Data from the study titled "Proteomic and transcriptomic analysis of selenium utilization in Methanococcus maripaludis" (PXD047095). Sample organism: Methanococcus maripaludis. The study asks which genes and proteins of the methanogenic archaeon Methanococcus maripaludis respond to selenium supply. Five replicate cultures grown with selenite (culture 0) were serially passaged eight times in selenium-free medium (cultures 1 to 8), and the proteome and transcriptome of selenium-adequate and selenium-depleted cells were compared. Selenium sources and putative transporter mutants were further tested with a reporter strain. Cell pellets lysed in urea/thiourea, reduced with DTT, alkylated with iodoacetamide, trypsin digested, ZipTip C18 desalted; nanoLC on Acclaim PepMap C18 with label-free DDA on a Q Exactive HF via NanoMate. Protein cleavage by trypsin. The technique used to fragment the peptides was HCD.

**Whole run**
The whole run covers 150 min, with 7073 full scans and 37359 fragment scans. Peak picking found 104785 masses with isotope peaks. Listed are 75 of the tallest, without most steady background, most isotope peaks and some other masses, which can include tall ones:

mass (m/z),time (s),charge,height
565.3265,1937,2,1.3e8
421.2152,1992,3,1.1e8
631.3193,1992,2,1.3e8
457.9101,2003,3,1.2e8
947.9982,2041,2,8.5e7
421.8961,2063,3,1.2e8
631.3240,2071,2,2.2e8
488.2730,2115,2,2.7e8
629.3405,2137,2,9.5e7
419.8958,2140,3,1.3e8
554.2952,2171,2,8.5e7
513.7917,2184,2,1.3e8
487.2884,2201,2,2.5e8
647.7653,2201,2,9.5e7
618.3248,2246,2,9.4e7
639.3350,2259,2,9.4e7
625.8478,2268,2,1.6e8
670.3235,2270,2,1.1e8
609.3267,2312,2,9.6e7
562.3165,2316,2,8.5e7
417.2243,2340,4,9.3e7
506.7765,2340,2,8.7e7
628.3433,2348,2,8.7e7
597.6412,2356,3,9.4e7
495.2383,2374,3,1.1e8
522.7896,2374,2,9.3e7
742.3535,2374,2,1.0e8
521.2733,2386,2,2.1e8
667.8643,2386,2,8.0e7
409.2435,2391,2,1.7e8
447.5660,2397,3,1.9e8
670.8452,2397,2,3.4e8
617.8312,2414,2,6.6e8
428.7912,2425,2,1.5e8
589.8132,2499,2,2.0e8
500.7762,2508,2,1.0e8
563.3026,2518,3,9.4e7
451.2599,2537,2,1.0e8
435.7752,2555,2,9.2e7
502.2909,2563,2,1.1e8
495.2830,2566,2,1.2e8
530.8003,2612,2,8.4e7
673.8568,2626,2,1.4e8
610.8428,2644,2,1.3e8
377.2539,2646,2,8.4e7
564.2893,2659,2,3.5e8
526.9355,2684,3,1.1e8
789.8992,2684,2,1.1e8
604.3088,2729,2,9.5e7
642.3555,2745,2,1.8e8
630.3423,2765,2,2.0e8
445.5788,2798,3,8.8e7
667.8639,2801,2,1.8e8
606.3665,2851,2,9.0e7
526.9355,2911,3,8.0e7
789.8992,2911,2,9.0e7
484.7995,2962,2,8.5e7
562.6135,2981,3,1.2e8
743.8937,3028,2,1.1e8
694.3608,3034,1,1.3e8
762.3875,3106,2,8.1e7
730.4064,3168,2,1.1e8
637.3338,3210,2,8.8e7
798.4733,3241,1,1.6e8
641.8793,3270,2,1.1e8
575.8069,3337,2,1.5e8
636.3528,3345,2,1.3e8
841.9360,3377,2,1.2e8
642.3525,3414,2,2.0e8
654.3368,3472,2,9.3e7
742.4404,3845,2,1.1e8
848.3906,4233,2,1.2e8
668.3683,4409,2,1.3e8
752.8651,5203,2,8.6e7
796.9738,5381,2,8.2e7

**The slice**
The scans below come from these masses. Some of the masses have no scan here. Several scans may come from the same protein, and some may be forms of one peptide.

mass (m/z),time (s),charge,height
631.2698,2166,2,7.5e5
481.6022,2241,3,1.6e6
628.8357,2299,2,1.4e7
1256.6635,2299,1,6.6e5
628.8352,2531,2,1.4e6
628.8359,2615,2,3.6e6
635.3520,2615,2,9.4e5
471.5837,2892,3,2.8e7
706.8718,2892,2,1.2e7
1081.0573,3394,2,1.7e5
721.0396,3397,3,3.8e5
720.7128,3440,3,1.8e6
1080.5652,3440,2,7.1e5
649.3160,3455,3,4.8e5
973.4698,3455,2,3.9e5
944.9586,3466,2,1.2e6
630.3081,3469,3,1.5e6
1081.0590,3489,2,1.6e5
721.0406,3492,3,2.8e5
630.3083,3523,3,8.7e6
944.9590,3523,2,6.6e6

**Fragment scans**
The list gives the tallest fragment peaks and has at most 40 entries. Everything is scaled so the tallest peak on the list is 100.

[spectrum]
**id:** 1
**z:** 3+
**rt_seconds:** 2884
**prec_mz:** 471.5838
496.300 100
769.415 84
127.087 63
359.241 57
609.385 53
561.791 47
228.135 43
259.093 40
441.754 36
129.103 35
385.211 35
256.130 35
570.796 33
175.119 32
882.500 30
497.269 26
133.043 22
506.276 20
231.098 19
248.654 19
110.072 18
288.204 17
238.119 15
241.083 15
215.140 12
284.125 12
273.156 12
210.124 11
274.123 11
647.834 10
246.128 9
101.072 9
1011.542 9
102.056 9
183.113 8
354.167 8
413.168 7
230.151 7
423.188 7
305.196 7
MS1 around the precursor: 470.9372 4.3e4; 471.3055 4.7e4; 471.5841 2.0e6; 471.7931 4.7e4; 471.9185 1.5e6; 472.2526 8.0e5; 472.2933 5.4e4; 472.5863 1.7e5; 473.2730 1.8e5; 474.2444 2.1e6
Assignments: 175.119 y1 +R, 288.204 y2 +L, 359.241 y3 +A, 496.300 y4 +H, 248.654 y4^2+, 609.385 y5 +I, 305.196 y5^2+, 769.415 y6 +C(cam), 385.211 y6^2+, 882.500 y7 +I, 441.754 y7^2+, 1011.542 y8 +E, 506.276 y8^2+, 570.796 y9^2+ +E, 273.156 b2 +TK(carb), 497.269 y8-H2O^2+, 561.791 y9-H2O^2+, 647.834 y10-NH3^2+, 256.130 b2-NH3, 231.098 internal EE-CO, 241.083 internal EE-H2O, 246.128 internal IC(cam)-CO, 259.093 internal EE, 274.123 internal IC(cam), 102.056 immonium E, 110.072 immonium H, 133.043 immonium C(cam)
Call: TK(carb)EEIC(cam)IHALR
Confidence in the match: 0.90
Source protein: 4-hydroxy-tetrahydrodipicolinate reductase (dapB, Q6LYR5)

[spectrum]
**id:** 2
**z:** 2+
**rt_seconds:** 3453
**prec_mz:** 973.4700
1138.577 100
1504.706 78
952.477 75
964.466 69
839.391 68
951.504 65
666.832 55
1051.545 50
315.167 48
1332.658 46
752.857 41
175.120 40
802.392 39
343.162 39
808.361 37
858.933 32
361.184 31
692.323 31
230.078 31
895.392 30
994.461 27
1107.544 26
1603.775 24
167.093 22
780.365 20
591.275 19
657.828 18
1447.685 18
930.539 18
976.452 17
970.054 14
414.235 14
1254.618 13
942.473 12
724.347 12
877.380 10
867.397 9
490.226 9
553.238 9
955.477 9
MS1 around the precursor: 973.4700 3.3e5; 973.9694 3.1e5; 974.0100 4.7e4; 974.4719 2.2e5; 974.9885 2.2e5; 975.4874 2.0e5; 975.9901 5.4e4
Assignments: 175.120 y1 +R, 361.184 y3 +GE, 490.226 y4 +E, 591.275 y5 +T, 692.323 y6 +T, 839.391 y7 +F, 952.477 y8 +I, 1051.545 y9 +V, 1138.577 y10 +S, 1332.658 y11 +H(cam), 666.832 y11^2+, 1447.685 y12 +D, 724.347 y12^2+, 1504.706 y13 +G, 752.857 y13^2+, 1603.775 y14 +V, 802.392 y14^2+, 858.933 y15^2+ +I, 230.078 b3 +GGD, 343.162 b4 +I, 808.361 b8, 895.392 b9 +S, 994.461 b10 +V, 1107.544 b11 +I, 1254.618 b12 +F, 657.828 y11-H2O^2+, 877.380 b9-H2O, 976.452 b10-H2O, 315.167 a4, 780.365 a8, 867.397 a9, 964.466 precursor-H2O^2+
Call: GGDIVGDH(cam)SVIFTTEGER
Confidence in the match: 0.90
Source protein: 4-hydroxy-tetrahydrodipicolinate reductase (dapB, Q6LYR5)

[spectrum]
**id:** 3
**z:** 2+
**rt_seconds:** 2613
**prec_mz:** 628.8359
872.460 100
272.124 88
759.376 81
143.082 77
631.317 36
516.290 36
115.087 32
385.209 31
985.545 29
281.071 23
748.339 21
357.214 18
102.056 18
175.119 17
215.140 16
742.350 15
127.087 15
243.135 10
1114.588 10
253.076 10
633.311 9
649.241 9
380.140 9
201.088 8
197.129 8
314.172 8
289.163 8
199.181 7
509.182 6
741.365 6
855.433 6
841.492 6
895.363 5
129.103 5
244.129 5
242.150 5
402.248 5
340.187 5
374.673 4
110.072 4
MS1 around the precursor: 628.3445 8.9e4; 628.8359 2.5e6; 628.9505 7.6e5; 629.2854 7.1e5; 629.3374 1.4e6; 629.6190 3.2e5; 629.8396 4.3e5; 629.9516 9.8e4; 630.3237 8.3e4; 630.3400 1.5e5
Assignments: 175.119 y1 +R, 289.163 y2 +N, 402.248 y3 +L, 516.290 y4 +N, 631.317 y5 +N(deam), 759.376 y6 +Q, 872.460 y7 +I, 985.545 y8 +I, 1114.588 y9 +E, 143.082 b2 +AA, 272.124 b3 +E, 385.209 b4 +I, 742.350 y6-NH3, 115.087 a2, 244.129 a3, 357.214 a4, 201.088 internal AE, 215.140 internal EI-CO, 242.150 internal IQ, 243.135 internal EI, 314.172 internal AEI, 102.056 immonium E
Call: AAEIIQN(deam)NLNR
Confidence in the match: 0.90
Also possible: AAEIIQNN(deam)LNR, 0.05
Positional isomers that this scan does not fully resolve.
Source protein: 4-hydroxy-tetrahydrodipicolinate reductase (dapB, Q6LYR5)

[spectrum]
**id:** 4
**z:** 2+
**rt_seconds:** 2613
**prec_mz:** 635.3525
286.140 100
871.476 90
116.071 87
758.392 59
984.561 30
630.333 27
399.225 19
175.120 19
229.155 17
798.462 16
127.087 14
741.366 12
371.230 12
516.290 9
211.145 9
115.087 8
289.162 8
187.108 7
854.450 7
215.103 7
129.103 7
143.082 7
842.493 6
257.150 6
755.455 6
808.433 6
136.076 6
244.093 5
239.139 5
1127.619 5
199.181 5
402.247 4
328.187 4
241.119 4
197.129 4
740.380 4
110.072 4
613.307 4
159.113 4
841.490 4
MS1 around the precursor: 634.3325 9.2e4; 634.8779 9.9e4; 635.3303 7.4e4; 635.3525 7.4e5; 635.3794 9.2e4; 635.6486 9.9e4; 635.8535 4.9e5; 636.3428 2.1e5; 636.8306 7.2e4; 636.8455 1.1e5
Relative to scan 3, this peptide measures about 13.03 Da heavier. Recurring here: that scan's b2, y1, y2, y3 and y4. Moved by the same mass: scan 3's y9 to 1127.619.
Assignments: 175.120 y1 +R, 289.162 y2 +N, 402.247 y3 +L, 516.290 y4 +N, 630.333 y5 +N, 758.392 y6 +Q, 871.476 y7 +I, 984.561 y8 +I, 1127.619 y9 +E(me), 143.082 b2 +AA, 286.140 b3 +E(me), 399.225 b4 +I, 613.307 y5-NH3, 741.366 y6-NH3, 854.450 y7-NH3, 115.087 a2, 371.230 a4, 187.108 internal AE(me)-CO, 215.103 internal AE(me), 229.155 internal E(me)I-CO, 239.139 internal E(me)I-H2O, 257.150 internal E(me)I, 328.187 internal AE(me)I
Call: AAE(me)IIQNNLNR
Confidence in the match: 0.90
Source protein: 4-hydroxy-tetrahydrodipicolinate reductase (dapB, Q6LYR5)

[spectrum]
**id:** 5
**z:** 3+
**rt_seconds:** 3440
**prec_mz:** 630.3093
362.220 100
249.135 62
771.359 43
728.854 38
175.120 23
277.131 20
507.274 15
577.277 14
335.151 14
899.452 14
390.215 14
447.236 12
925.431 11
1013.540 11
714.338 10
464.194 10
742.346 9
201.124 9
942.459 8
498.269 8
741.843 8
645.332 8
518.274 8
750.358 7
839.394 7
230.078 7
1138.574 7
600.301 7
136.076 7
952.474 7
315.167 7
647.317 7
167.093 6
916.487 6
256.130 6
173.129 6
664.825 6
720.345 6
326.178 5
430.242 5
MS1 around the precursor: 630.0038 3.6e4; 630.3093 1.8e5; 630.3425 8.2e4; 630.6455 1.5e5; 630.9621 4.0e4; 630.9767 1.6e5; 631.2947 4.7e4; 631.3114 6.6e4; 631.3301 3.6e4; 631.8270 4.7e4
Relative to scan 2, this peptide measures about 57.02 Da lighter. The peaks in common include scan 2's b3, y1, y7, y8 and y10.
Assignments: 175.120 y1 +R, 839.394 y7, 952.474 y8 +I, 1138.574 y10 +SV, 230.078 b3 +GGD
Call: GGDIVGDHSVIFTTEGER
Confidence in the match: 0.90
Source protein: 4-hydroxy-tetrahydrodipicolinate reductase (dapB, Q6LYR5)

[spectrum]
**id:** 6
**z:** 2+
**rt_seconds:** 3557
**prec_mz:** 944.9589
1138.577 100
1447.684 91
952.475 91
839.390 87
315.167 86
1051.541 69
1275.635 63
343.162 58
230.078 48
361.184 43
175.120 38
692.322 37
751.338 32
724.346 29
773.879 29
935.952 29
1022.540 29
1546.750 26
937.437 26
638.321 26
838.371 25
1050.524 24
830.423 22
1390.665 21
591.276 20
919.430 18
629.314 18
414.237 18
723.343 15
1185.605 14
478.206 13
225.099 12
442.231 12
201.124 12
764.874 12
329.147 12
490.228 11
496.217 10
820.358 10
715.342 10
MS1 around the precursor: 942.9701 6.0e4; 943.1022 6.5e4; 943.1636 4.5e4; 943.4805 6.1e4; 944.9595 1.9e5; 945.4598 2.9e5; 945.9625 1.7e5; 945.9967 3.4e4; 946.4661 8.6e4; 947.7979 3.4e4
The same neutral mass as scan 5, in a different charge state, but 2 min later. The peaks in common include scan 5's b3, y1, y7, y8 and y10.
Assignments: 175.120 y1 +R, 361.184 y3 +GE, 490.228 y4 +E, 591.276 y5 +T, 692.322 y6 +T, 839.390 y7 +F, 952.475 y8 +I, 1051.541 y9 +V, 1138.577 y10 +S, 1275.635 y11 +H, 638.321 y11^2+, 1390.665 y12 +D, 1447.684 y13 +G, 724.346 y13^2+, 1546.750 y14 +V, 773.879 y14^2+, 830.423 y15^2+ +I, 230.078 b3 +GGD, 343.162 b4 +I, 442.231 b5 +V, 751.338 b8 +GDH, 838.371 b9 +S, 937.437 b10 +V, 1050.524 b11 +I, 764.874 b15^2+, 629.314 y11-H2O^2+, 715.342 y13-H2O^2+, 820.358 b9-H2O, 919.430 b10-H2O, 315.167 a4, 414.237 a5, 723.343 a8, 935.952 precursor-H2O^2+, 225.099 internal HS
Call: GGDIVGDHSVIFTTEGER
Confidence in the match: 0.99
Source protein: 4-hydroxy-tetrahydrodipicolinate reductase (dapB, Q6LYR5)

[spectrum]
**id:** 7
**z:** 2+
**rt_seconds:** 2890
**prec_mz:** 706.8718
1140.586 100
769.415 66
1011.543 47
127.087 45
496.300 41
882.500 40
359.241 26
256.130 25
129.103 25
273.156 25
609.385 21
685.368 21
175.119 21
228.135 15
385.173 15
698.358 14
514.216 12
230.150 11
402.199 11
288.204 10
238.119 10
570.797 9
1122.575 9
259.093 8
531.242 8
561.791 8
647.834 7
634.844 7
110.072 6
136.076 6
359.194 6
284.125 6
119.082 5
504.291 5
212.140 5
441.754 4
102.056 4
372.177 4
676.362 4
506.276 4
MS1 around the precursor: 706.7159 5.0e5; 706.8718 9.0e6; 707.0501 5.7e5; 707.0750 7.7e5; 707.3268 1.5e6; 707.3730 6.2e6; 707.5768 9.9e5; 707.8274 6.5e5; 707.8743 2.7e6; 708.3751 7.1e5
The same neutral mass as scan 1, at another charge and at about the same time. The peaks in common include that scan's y4, y5, y6, y7, y7^2+, y8, y8^2+ and y9^2+.
Assignments: 175.119 y1 +R, 288.204 y2 +L, 359.241 y3 +A, 496.300 y4 +H, 609.385 y5 +I, 769.415 y6 +C(cam), 882.500 y7 +I, 441.754 y7^2+, 1011.543 y8 +E, 506.276 y8^2+, 1140.586 y9 +E, 570.797 y9^2+, 273.156 b2 +TK(carb), 402.199 b3 +E, 531.242 b4 +E, 1122.575 y9-H2O, 561.791 y9-H2O^2+, 647.834 y10-NH3^2+, 256.130 b2-NH3, 385.173 b3-NH3, 514.216 b4-NH3, 698.358 precursor-NH3^2+, 259.093 internal EE, 372.177 internal EEI, 102.056 immonium E, 110.072 immonium H
Call: TK(carb)EEIC(cam)IHALR
Confidence in the match: 0.85
Also possible: (carb)-TKEEIC(cam)IHALR, 0.05
Positional isomers that this scan does not fully resolve.
Source protein: 4-hydroxy-tetrahydrodipicolinate reductase (dapB, Q6LYR5)

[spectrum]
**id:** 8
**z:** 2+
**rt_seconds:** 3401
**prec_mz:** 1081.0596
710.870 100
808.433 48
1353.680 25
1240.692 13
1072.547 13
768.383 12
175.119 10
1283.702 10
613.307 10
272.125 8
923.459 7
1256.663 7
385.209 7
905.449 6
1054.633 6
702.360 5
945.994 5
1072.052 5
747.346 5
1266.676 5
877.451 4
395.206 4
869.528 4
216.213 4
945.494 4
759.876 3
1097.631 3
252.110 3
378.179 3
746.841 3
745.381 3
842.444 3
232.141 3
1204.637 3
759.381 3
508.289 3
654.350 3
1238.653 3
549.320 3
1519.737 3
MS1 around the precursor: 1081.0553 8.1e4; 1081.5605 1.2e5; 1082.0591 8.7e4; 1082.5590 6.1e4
Compared with scan 3, the neutral mass is about 904.45 Da heavier. Shared peaks include scan 3's b3, b4 and y1.
Assignments: 175.119 y1 +R, 232.141 y2 +G, 395.206 y3 +Y, 508.289 y4 +I, 808.433 y7 +SNV, 923.459 y8 +D, 710.870 y12^2+, 768.383 y13^2+ +N(deam), 945.494 y16^2+ +IIQ, 272.125 b3 +AAE, 385.209 b4 +I, 1238.653 b11, 1353.680 b12 +D, 378.179 y3-NH3, 905.449 y8-H2O, 702.360 y12-NH3^2+, 759.381 y13-H2O^2+, 759.876 y13-NH3^2+, 1072.052 precursor-H2O^2+, 1072.547 precursor-NH3^2+, 945.994 y16^2+ isotope
Call: AAEIIQN(deam)NLNRDSNVIYGR
Confidence in the match: 0.95
Source protein: 4-hydroxy-tetrahydrodipicolinate reductase (dapB, Q6LYR5)

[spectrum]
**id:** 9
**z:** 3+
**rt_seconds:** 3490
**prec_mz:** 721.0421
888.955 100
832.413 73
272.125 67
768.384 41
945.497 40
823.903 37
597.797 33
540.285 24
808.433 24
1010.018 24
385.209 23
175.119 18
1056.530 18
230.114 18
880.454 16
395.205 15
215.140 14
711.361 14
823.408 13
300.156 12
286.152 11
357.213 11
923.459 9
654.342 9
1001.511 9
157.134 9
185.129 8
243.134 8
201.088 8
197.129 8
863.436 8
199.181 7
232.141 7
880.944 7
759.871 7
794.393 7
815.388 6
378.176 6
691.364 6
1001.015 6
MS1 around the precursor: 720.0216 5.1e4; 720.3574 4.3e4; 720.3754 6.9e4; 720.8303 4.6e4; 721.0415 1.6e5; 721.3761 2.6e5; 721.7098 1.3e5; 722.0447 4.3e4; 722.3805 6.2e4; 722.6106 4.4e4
Same neutral mass as scan 8, at another charge. A modification may sit on another residue here, which would move the fragments between the two sites. Shared peaks include scan 8's b4, y1, y2, y3, y7, y8, y13^2+ and y16^2+.
Assignments: 175.119 y1 +R, 232.141 y2 +G, 395.205 y3 +Y, 808.433 y7, 923.459 y8 +D, 540.285 y9^2+ +R, 597.797 y10^2+ +N(deam), 654.342 y11^2+ +L, 711.361 y12^2+ +N, 768.384 y13^2+ +N, 832.413 y14^2+ +Q, 888.955 y15^2+ +I, 945.497 y16^2+ +I, 1010.018 y17^2+ +E, 272.125 b3 +AAE, 385.209 b4 +I, 378.176 y3-NH3, 759.871 y13-NH3^2+, 823.408 y14-H2O^2+, 823.903 y14-NH3^2+, 1001.015 y17-H2O^2+, 1001.511 y17-NH3^2+, 357.213 a4, 201.088 internal AE, 215.140 internal EI-CO, 243.134 internal EI
Call: AAEIIQNNLN(deam)RDSNVIYGR
Confidence in the match: 0.99
Source protein: 4-hydroxy-tetrahydrodipicolinate reductase (dapB, Q6LYR5)

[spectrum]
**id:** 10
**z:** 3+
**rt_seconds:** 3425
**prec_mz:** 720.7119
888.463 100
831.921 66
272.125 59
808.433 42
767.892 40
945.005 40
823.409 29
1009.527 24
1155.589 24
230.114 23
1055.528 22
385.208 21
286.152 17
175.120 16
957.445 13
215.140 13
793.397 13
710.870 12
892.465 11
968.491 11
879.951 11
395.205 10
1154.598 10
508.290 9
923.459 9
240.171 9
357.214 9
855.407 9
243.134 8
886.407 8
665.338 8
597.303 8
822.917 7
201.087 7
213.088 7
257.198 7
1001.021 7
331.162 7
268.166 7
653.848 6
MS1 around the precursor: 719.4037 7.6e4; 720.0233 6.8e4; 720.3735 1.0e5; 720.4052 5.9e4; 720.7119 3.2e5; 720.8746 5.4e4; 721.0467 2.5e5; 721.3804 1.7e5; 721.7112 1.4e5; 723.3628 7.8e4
Relative to scan 9, the neutral mass is about 0.99 Da lighter. The peaks in common include that scan's b3, b4, y1, y3, y7 and y8. Shifted by that mass, divided by the ion's charge: scan 9's y10^2+ to 597.303, y11^2+ to 653.848, y12^2+ to 710.870, y13^2+ to 767.892, y14^2+ to 831.921.
Assignments: 175.120 y1 +R, 395.205 y3 +YG, 508.290 y4 +I, 808.433 y7 +SNV, 923.459 y8 +D, 597.303 y10^2+ +NR, 653.848 y11^2+ +L, 710.870 y12^2+ +N, 767.892 y13^2+ +N, 831.921 y14^2+ +Q, 888.463 y15^2+ +I, 945.005 y16^2+ +I, 1009.527 y17^2+ +E, 272.125 b3 +AAE, 385.208 b4 +I, 822.917 y14-H2O^2+, 823.409 y14-NH3^2+, 879.951 y15-NH3^2+, 1001.021 y17-NH3^2+, 357.214 a4, 201.087 internal AE, 215.140 internal EI-CO, 243.134 internal EI
Call: AAEIIQNNLNRDSNVIYGR
Confidence in the match: 0.99
Source protein: 4-hydroxy-tetrahydrodipicolinate reductase (dapB, Q6LYR5)

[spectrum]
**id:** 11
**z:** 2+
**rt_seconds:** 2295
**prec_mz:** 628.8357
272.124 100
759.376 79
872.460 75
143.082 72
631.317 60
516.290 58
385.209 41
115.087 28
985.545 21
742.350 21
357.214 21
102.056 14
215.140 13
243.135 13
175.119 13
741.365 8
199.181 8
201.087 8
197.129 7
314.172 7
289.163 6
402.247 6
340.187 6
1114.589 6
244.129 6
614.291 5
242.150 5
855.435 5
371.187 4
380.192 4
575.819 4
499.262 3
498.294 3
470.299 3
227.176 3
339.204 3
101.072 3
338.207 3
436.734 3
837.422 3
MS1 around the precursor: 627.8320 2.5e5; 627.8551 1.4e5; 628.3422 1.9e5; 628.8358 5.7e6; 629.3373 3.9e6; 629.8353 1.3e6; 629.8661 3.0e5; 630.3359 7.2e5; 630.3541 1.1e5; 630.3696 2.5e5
The same precursor as scan 3, but 5 min earlier. Recurring here: that scan's y2, y3, y4, y5, y6, y7, y8 and y9.
Assignments: 175.119 y1 +R, 289.163 y2 +N, 402.247 y3 +L, 516.290 y4 +N, 631.317 y5 +N(deam), 759.376 y6 +Q, 380.192 y6^2+, 872.460 y7 +I, 436.734 y7^2+, 985.545 y8 +I, 1114.589 y9 +E, 143.082 b2 +AA, 272.124 b3 +E, 385.209 b4 +I, 498.294 b5 +I, 499.262 y4-NH3, 614.291 y5-NH3, 742.350 y6-NH3, 115.087 a2, 244.129 a3, 357.214 a4, 470.299 a5, 199.181 internal II-CO, 201.087 internal AE, 215.140 internal EI-CO, 227.176 internal II, 242.150 internal IQ, 243.135 internal EI, 314.172 internal AEI, 101.072 immonium Q, 102.056 immonium E
Call: AAEIIQN(deam)NLNR
Confidence in the match: 0.98
Source protein: 4-hydroxy-tetrahydrodipicolinate reductase (dapB, Q6LYR5)

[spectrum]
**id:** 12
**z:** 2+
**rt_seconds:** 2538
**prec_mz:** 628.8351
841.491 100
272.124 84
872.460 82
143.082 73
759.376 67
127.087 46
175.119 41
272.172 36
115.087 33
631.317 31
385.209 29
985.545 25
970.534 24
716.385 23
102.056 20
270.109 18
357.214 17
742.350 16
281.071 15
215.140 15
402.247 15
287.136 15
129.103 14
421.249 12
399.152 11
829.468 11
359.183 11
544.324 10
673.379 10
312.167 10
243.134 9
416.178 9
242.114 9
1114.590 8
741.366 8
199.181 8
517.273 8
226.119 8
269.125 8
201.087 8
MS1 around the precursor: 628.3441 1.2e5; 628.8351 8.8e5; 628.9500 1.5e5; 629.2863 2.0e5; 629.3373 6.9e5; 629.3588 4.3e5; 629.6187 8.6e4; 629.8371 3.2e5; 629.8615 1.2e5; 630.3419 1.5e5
The same precursor as scan 11, but 4 min later. A modification may sit on another residue here, which would move the fragments between the two sites. Shared peaks include that scan's b4, y1, y3, y5, y6, y7, y8 and y9.
Assignments: 175.119 y1 +R, 402.247 y3 +LN, 517.273 y4 +N(deam), 631.317 y5 +N, 759.376 y6 +Q, 872.460 y7 +I, 985.545 y8 +I, 1114.590 y9 +E, 143.082 b2 +AA, 272.124 b3 +E, 385.209 b4 +I, 742.350 y6-NH3, 115.087 a2, 357.214 a4, 201.087 internal AE, 215.140 internal EI-CO, 243.134 internal EI, 102.056 immonium E
Call: AAEIIQNN(deam)LNR
Confidence in the match: 0.90
Also possible: AAEIIQNNLN(deam)R, 0.10
Positional isomers that this scan does not fully resolve.
Source protein: 4-hydroxy-tetrahydrodipicolinate reductase (dapB, Q6LYR5)

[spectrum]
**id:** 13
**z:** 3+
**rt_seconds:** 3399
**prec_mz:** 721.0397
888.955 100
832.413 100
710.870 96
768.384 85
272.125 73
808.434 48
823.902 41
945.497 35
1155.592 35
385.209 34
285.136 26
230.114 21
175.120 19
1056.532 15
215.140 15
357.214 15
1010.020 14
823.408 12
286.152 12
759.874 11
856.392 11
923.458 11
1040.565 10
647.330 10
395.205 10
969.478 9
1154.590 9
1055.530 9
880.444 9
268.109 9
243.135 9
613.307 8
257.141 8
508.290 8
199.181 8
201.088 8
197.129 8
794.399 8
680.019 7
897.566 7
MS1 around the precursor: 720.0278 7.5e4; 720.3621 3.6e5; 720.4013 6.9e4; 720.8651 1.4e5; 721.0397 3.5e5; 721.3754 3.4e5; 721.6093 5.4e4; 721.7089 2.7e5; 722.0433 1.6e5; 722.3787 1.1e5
Same precursor as scan 9, but 2 min earlier. A modification may sit on another residue here, which would move the fragments between the two sites. Recurring here: that scan's y3, y7, y8, y13^2+, y14^2+, y15^2+, y16^2+ and y17^2+.
Assignments: 175.120 y1 +R, 395.205 y3 +YG, 508.290 y4 +I, 808.434 y7 +SNV, 923.458 y8 +D, 710.870 y12^2+, 768.384 y13^2+ +N(deam), 832.413 y14^2+ +Q, 888.955 y15^2+ +I, 945.497 y16^2+ +I, 1010.020 y17^2+ +E, 272.125 b3 +AAE, 385.209 b4 +I, 759.874 y13-NH3^2+, 823.408 y14-H2O^2+, 823.902 y14-NH3^2+, 880.444 y15-NH3^2+, 357.214 a4, 201.088 internal AE, 215.140 internal EI-CO, 243.135 internal EI
Call: AAEIIQN(deam)NLNRDSNVIYGR
Confidence in the match: 0.95
Source protein: 4-hydroxy-tetrahydrodipicolinate reductase (dapB, Q6LYR5)

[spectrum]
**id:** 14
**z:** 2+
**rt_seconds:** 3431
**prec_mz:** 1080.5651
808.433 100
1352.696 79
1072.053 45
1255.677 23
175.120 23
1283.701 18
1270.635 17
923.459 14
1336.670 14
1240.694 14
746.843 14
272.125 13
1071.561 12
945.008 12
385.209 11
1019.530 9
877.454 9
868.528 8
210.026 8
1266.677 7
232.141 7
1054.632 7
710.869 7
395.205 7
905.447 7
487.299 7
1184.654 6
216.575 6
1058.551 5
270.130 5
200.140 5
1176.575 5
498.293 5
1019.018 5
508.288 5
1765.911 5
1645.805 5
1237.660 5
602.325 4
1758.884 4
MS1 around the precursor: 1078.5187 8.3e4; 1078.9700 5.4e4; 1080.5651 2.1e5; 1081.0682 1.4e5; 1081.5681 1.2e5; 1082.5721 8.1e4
The same neutral mass as scan 10, at another charge and at about the same time. The peaks in common include that scan's b4, y1, y3, y4, y7, y8, y12^2+ and y16^2+.
Assignments: 175.120 y1 +R, 232.141 y2 +G, 395.205 y3 +Y, 508.288 y4 +I, 808.433 y7 +SNV, 923.459 y8 +D, 710.869 y12^2+, 945.008 y16^2+, 272.125 b3 +AAE, 385.209 b4 +I, 498.293 b5 +I, 1237.660 b11, 1352.696 b12 +D, 1765.911 b16, 905.447 y8-H2O, 1176.575 y10-NH3, 1645.805 y14-NH3, 1758.884 y15-NH3, 1071.561 precursor-H2O^2+, 1072.053 precursor-NH3^2+
Call: AAEIIQNNLNRDSNVIYGR
Confidence in the match: 0.99
Source protein: 4-hydroxy-tetrahydrodipicolinate reductase (dapB, Q6LYR5)

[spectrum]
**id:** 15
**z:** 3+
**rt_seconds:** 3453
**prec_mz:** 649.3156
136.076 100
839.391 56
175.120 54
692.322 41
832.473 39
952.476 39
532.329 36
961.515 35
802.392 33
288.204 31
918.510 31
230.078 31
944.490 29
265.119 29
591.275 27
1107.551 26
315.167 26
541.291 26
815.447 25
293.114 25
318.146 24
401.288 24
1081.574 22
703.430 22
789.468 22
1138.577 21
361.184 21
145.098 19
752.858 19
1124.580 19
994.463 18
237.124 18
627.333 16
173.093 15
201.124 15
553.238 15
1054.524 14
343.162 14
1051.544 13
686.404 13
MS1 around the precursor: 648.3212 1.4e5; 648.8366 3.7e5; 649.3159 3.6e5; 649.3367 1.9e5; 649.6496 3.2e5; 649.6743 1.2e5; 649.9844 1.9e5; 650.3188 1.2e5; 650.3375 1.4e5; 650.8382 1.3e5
Same neutral mass as scan 2, in a different charge state and at about the same time. The peaks in common include scan 2's y5, y6, y7, y8, y9, y10, y13^2+ and y14^2+.
Assignments: 175.120 y1 +R, 361.184 y3 +GE, 591.275 y5 +TE, 692.322 y6 +T, 839.391 y7 +F, 952.476 y8 +I, 1051.544 y9 +V, 1138.577 y10 +S, 752.858 y13^2+ +GDH(cam), 802.392 y14^2+ +V, 230.078 b3 +GGD, 343.162 b4 +I, 994.463 b10, 1107.551 b11 +I, 315.167 a4
Call: GGDIVGDH(cam)SVIFTTEGER
Confidence in the match: 0.60
Also possible: GGDIVGD(cam)HSVIFTTEGER, 0.10
Positional isomers that this scan does not fully resolve.
Source protein: 4-hydroxy-tetrahydrodipicolinate reductase (dapB, Q6LYR5), if the peptide is right

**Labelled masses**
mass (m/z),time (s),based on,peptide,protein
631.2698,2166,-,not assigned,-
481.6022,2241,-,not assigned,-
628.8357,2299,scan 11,AAEIIQN(deam)NLNR,dapB
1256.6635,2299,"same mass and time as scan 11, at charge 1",AAEIIQN(deam)NLNR,dapB
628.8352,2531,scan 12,AAEIIQNN(deam)LNR (site uncertain),dapB
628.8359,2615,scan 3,AAEIIQN(deam)NLNR (site uncertain),dapB
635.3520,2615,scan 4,AAE(me)IIQNNLNR,dapB
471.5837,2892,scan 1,TK(carb)EEIC(cam)IHALR,dapB
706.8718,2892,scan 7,TK(carb)EEIC(cam)IHALR (site uncertain),dapB
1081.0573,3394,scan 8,AAEIIQN(deam)NLNRDSNVIYGR,dapB
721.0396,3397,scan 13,AAEIIQN(deam)NLNRDSNVIYGR,dapB
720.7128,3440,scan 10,AAEIIQNNLNRDSNVIYGR,dapB
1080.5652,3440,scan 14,AAEIIQNNLNRDSNVIYGR,dapB
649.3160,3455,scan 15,GGDIVGDH(cam)SVIFTTEGER (uncertain),"dapB, if the peptide is right"
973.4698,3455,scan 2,GGDIVGDH(cam)SVIFTTEGER,dapB
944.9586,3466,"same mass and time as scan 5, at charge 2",GGDIVGDHSVIFTTEGER,dapB
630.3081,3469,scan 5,GGDIVGDHSVIFTTEGER,dapB
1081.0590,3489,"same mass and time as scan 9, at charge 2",AAEIIQNNLN(deam)RDSNVIYGR,dapB
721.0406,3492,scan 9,AAEIIQNNLN(deam)RDSNVIYGR,dapB
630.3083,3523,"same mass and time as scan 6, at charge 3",GGDIVGDHSVIFTTEGER,dapB
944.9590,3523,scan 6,GGDIVGDHSVIFTTEGER,dapB

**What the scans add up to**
- Scans 1, 2, 3, 4, 5, 6, 7, 8, 9, 10, 11, 12, 13 and 14: 4 peptides of 4-hydroxy-tetrahydrodipicolinate reductase (dapB, Q6LYR5). These scans cover residues 175-193 and 201-229 of its 270 residues. Scan 15 may belong here too.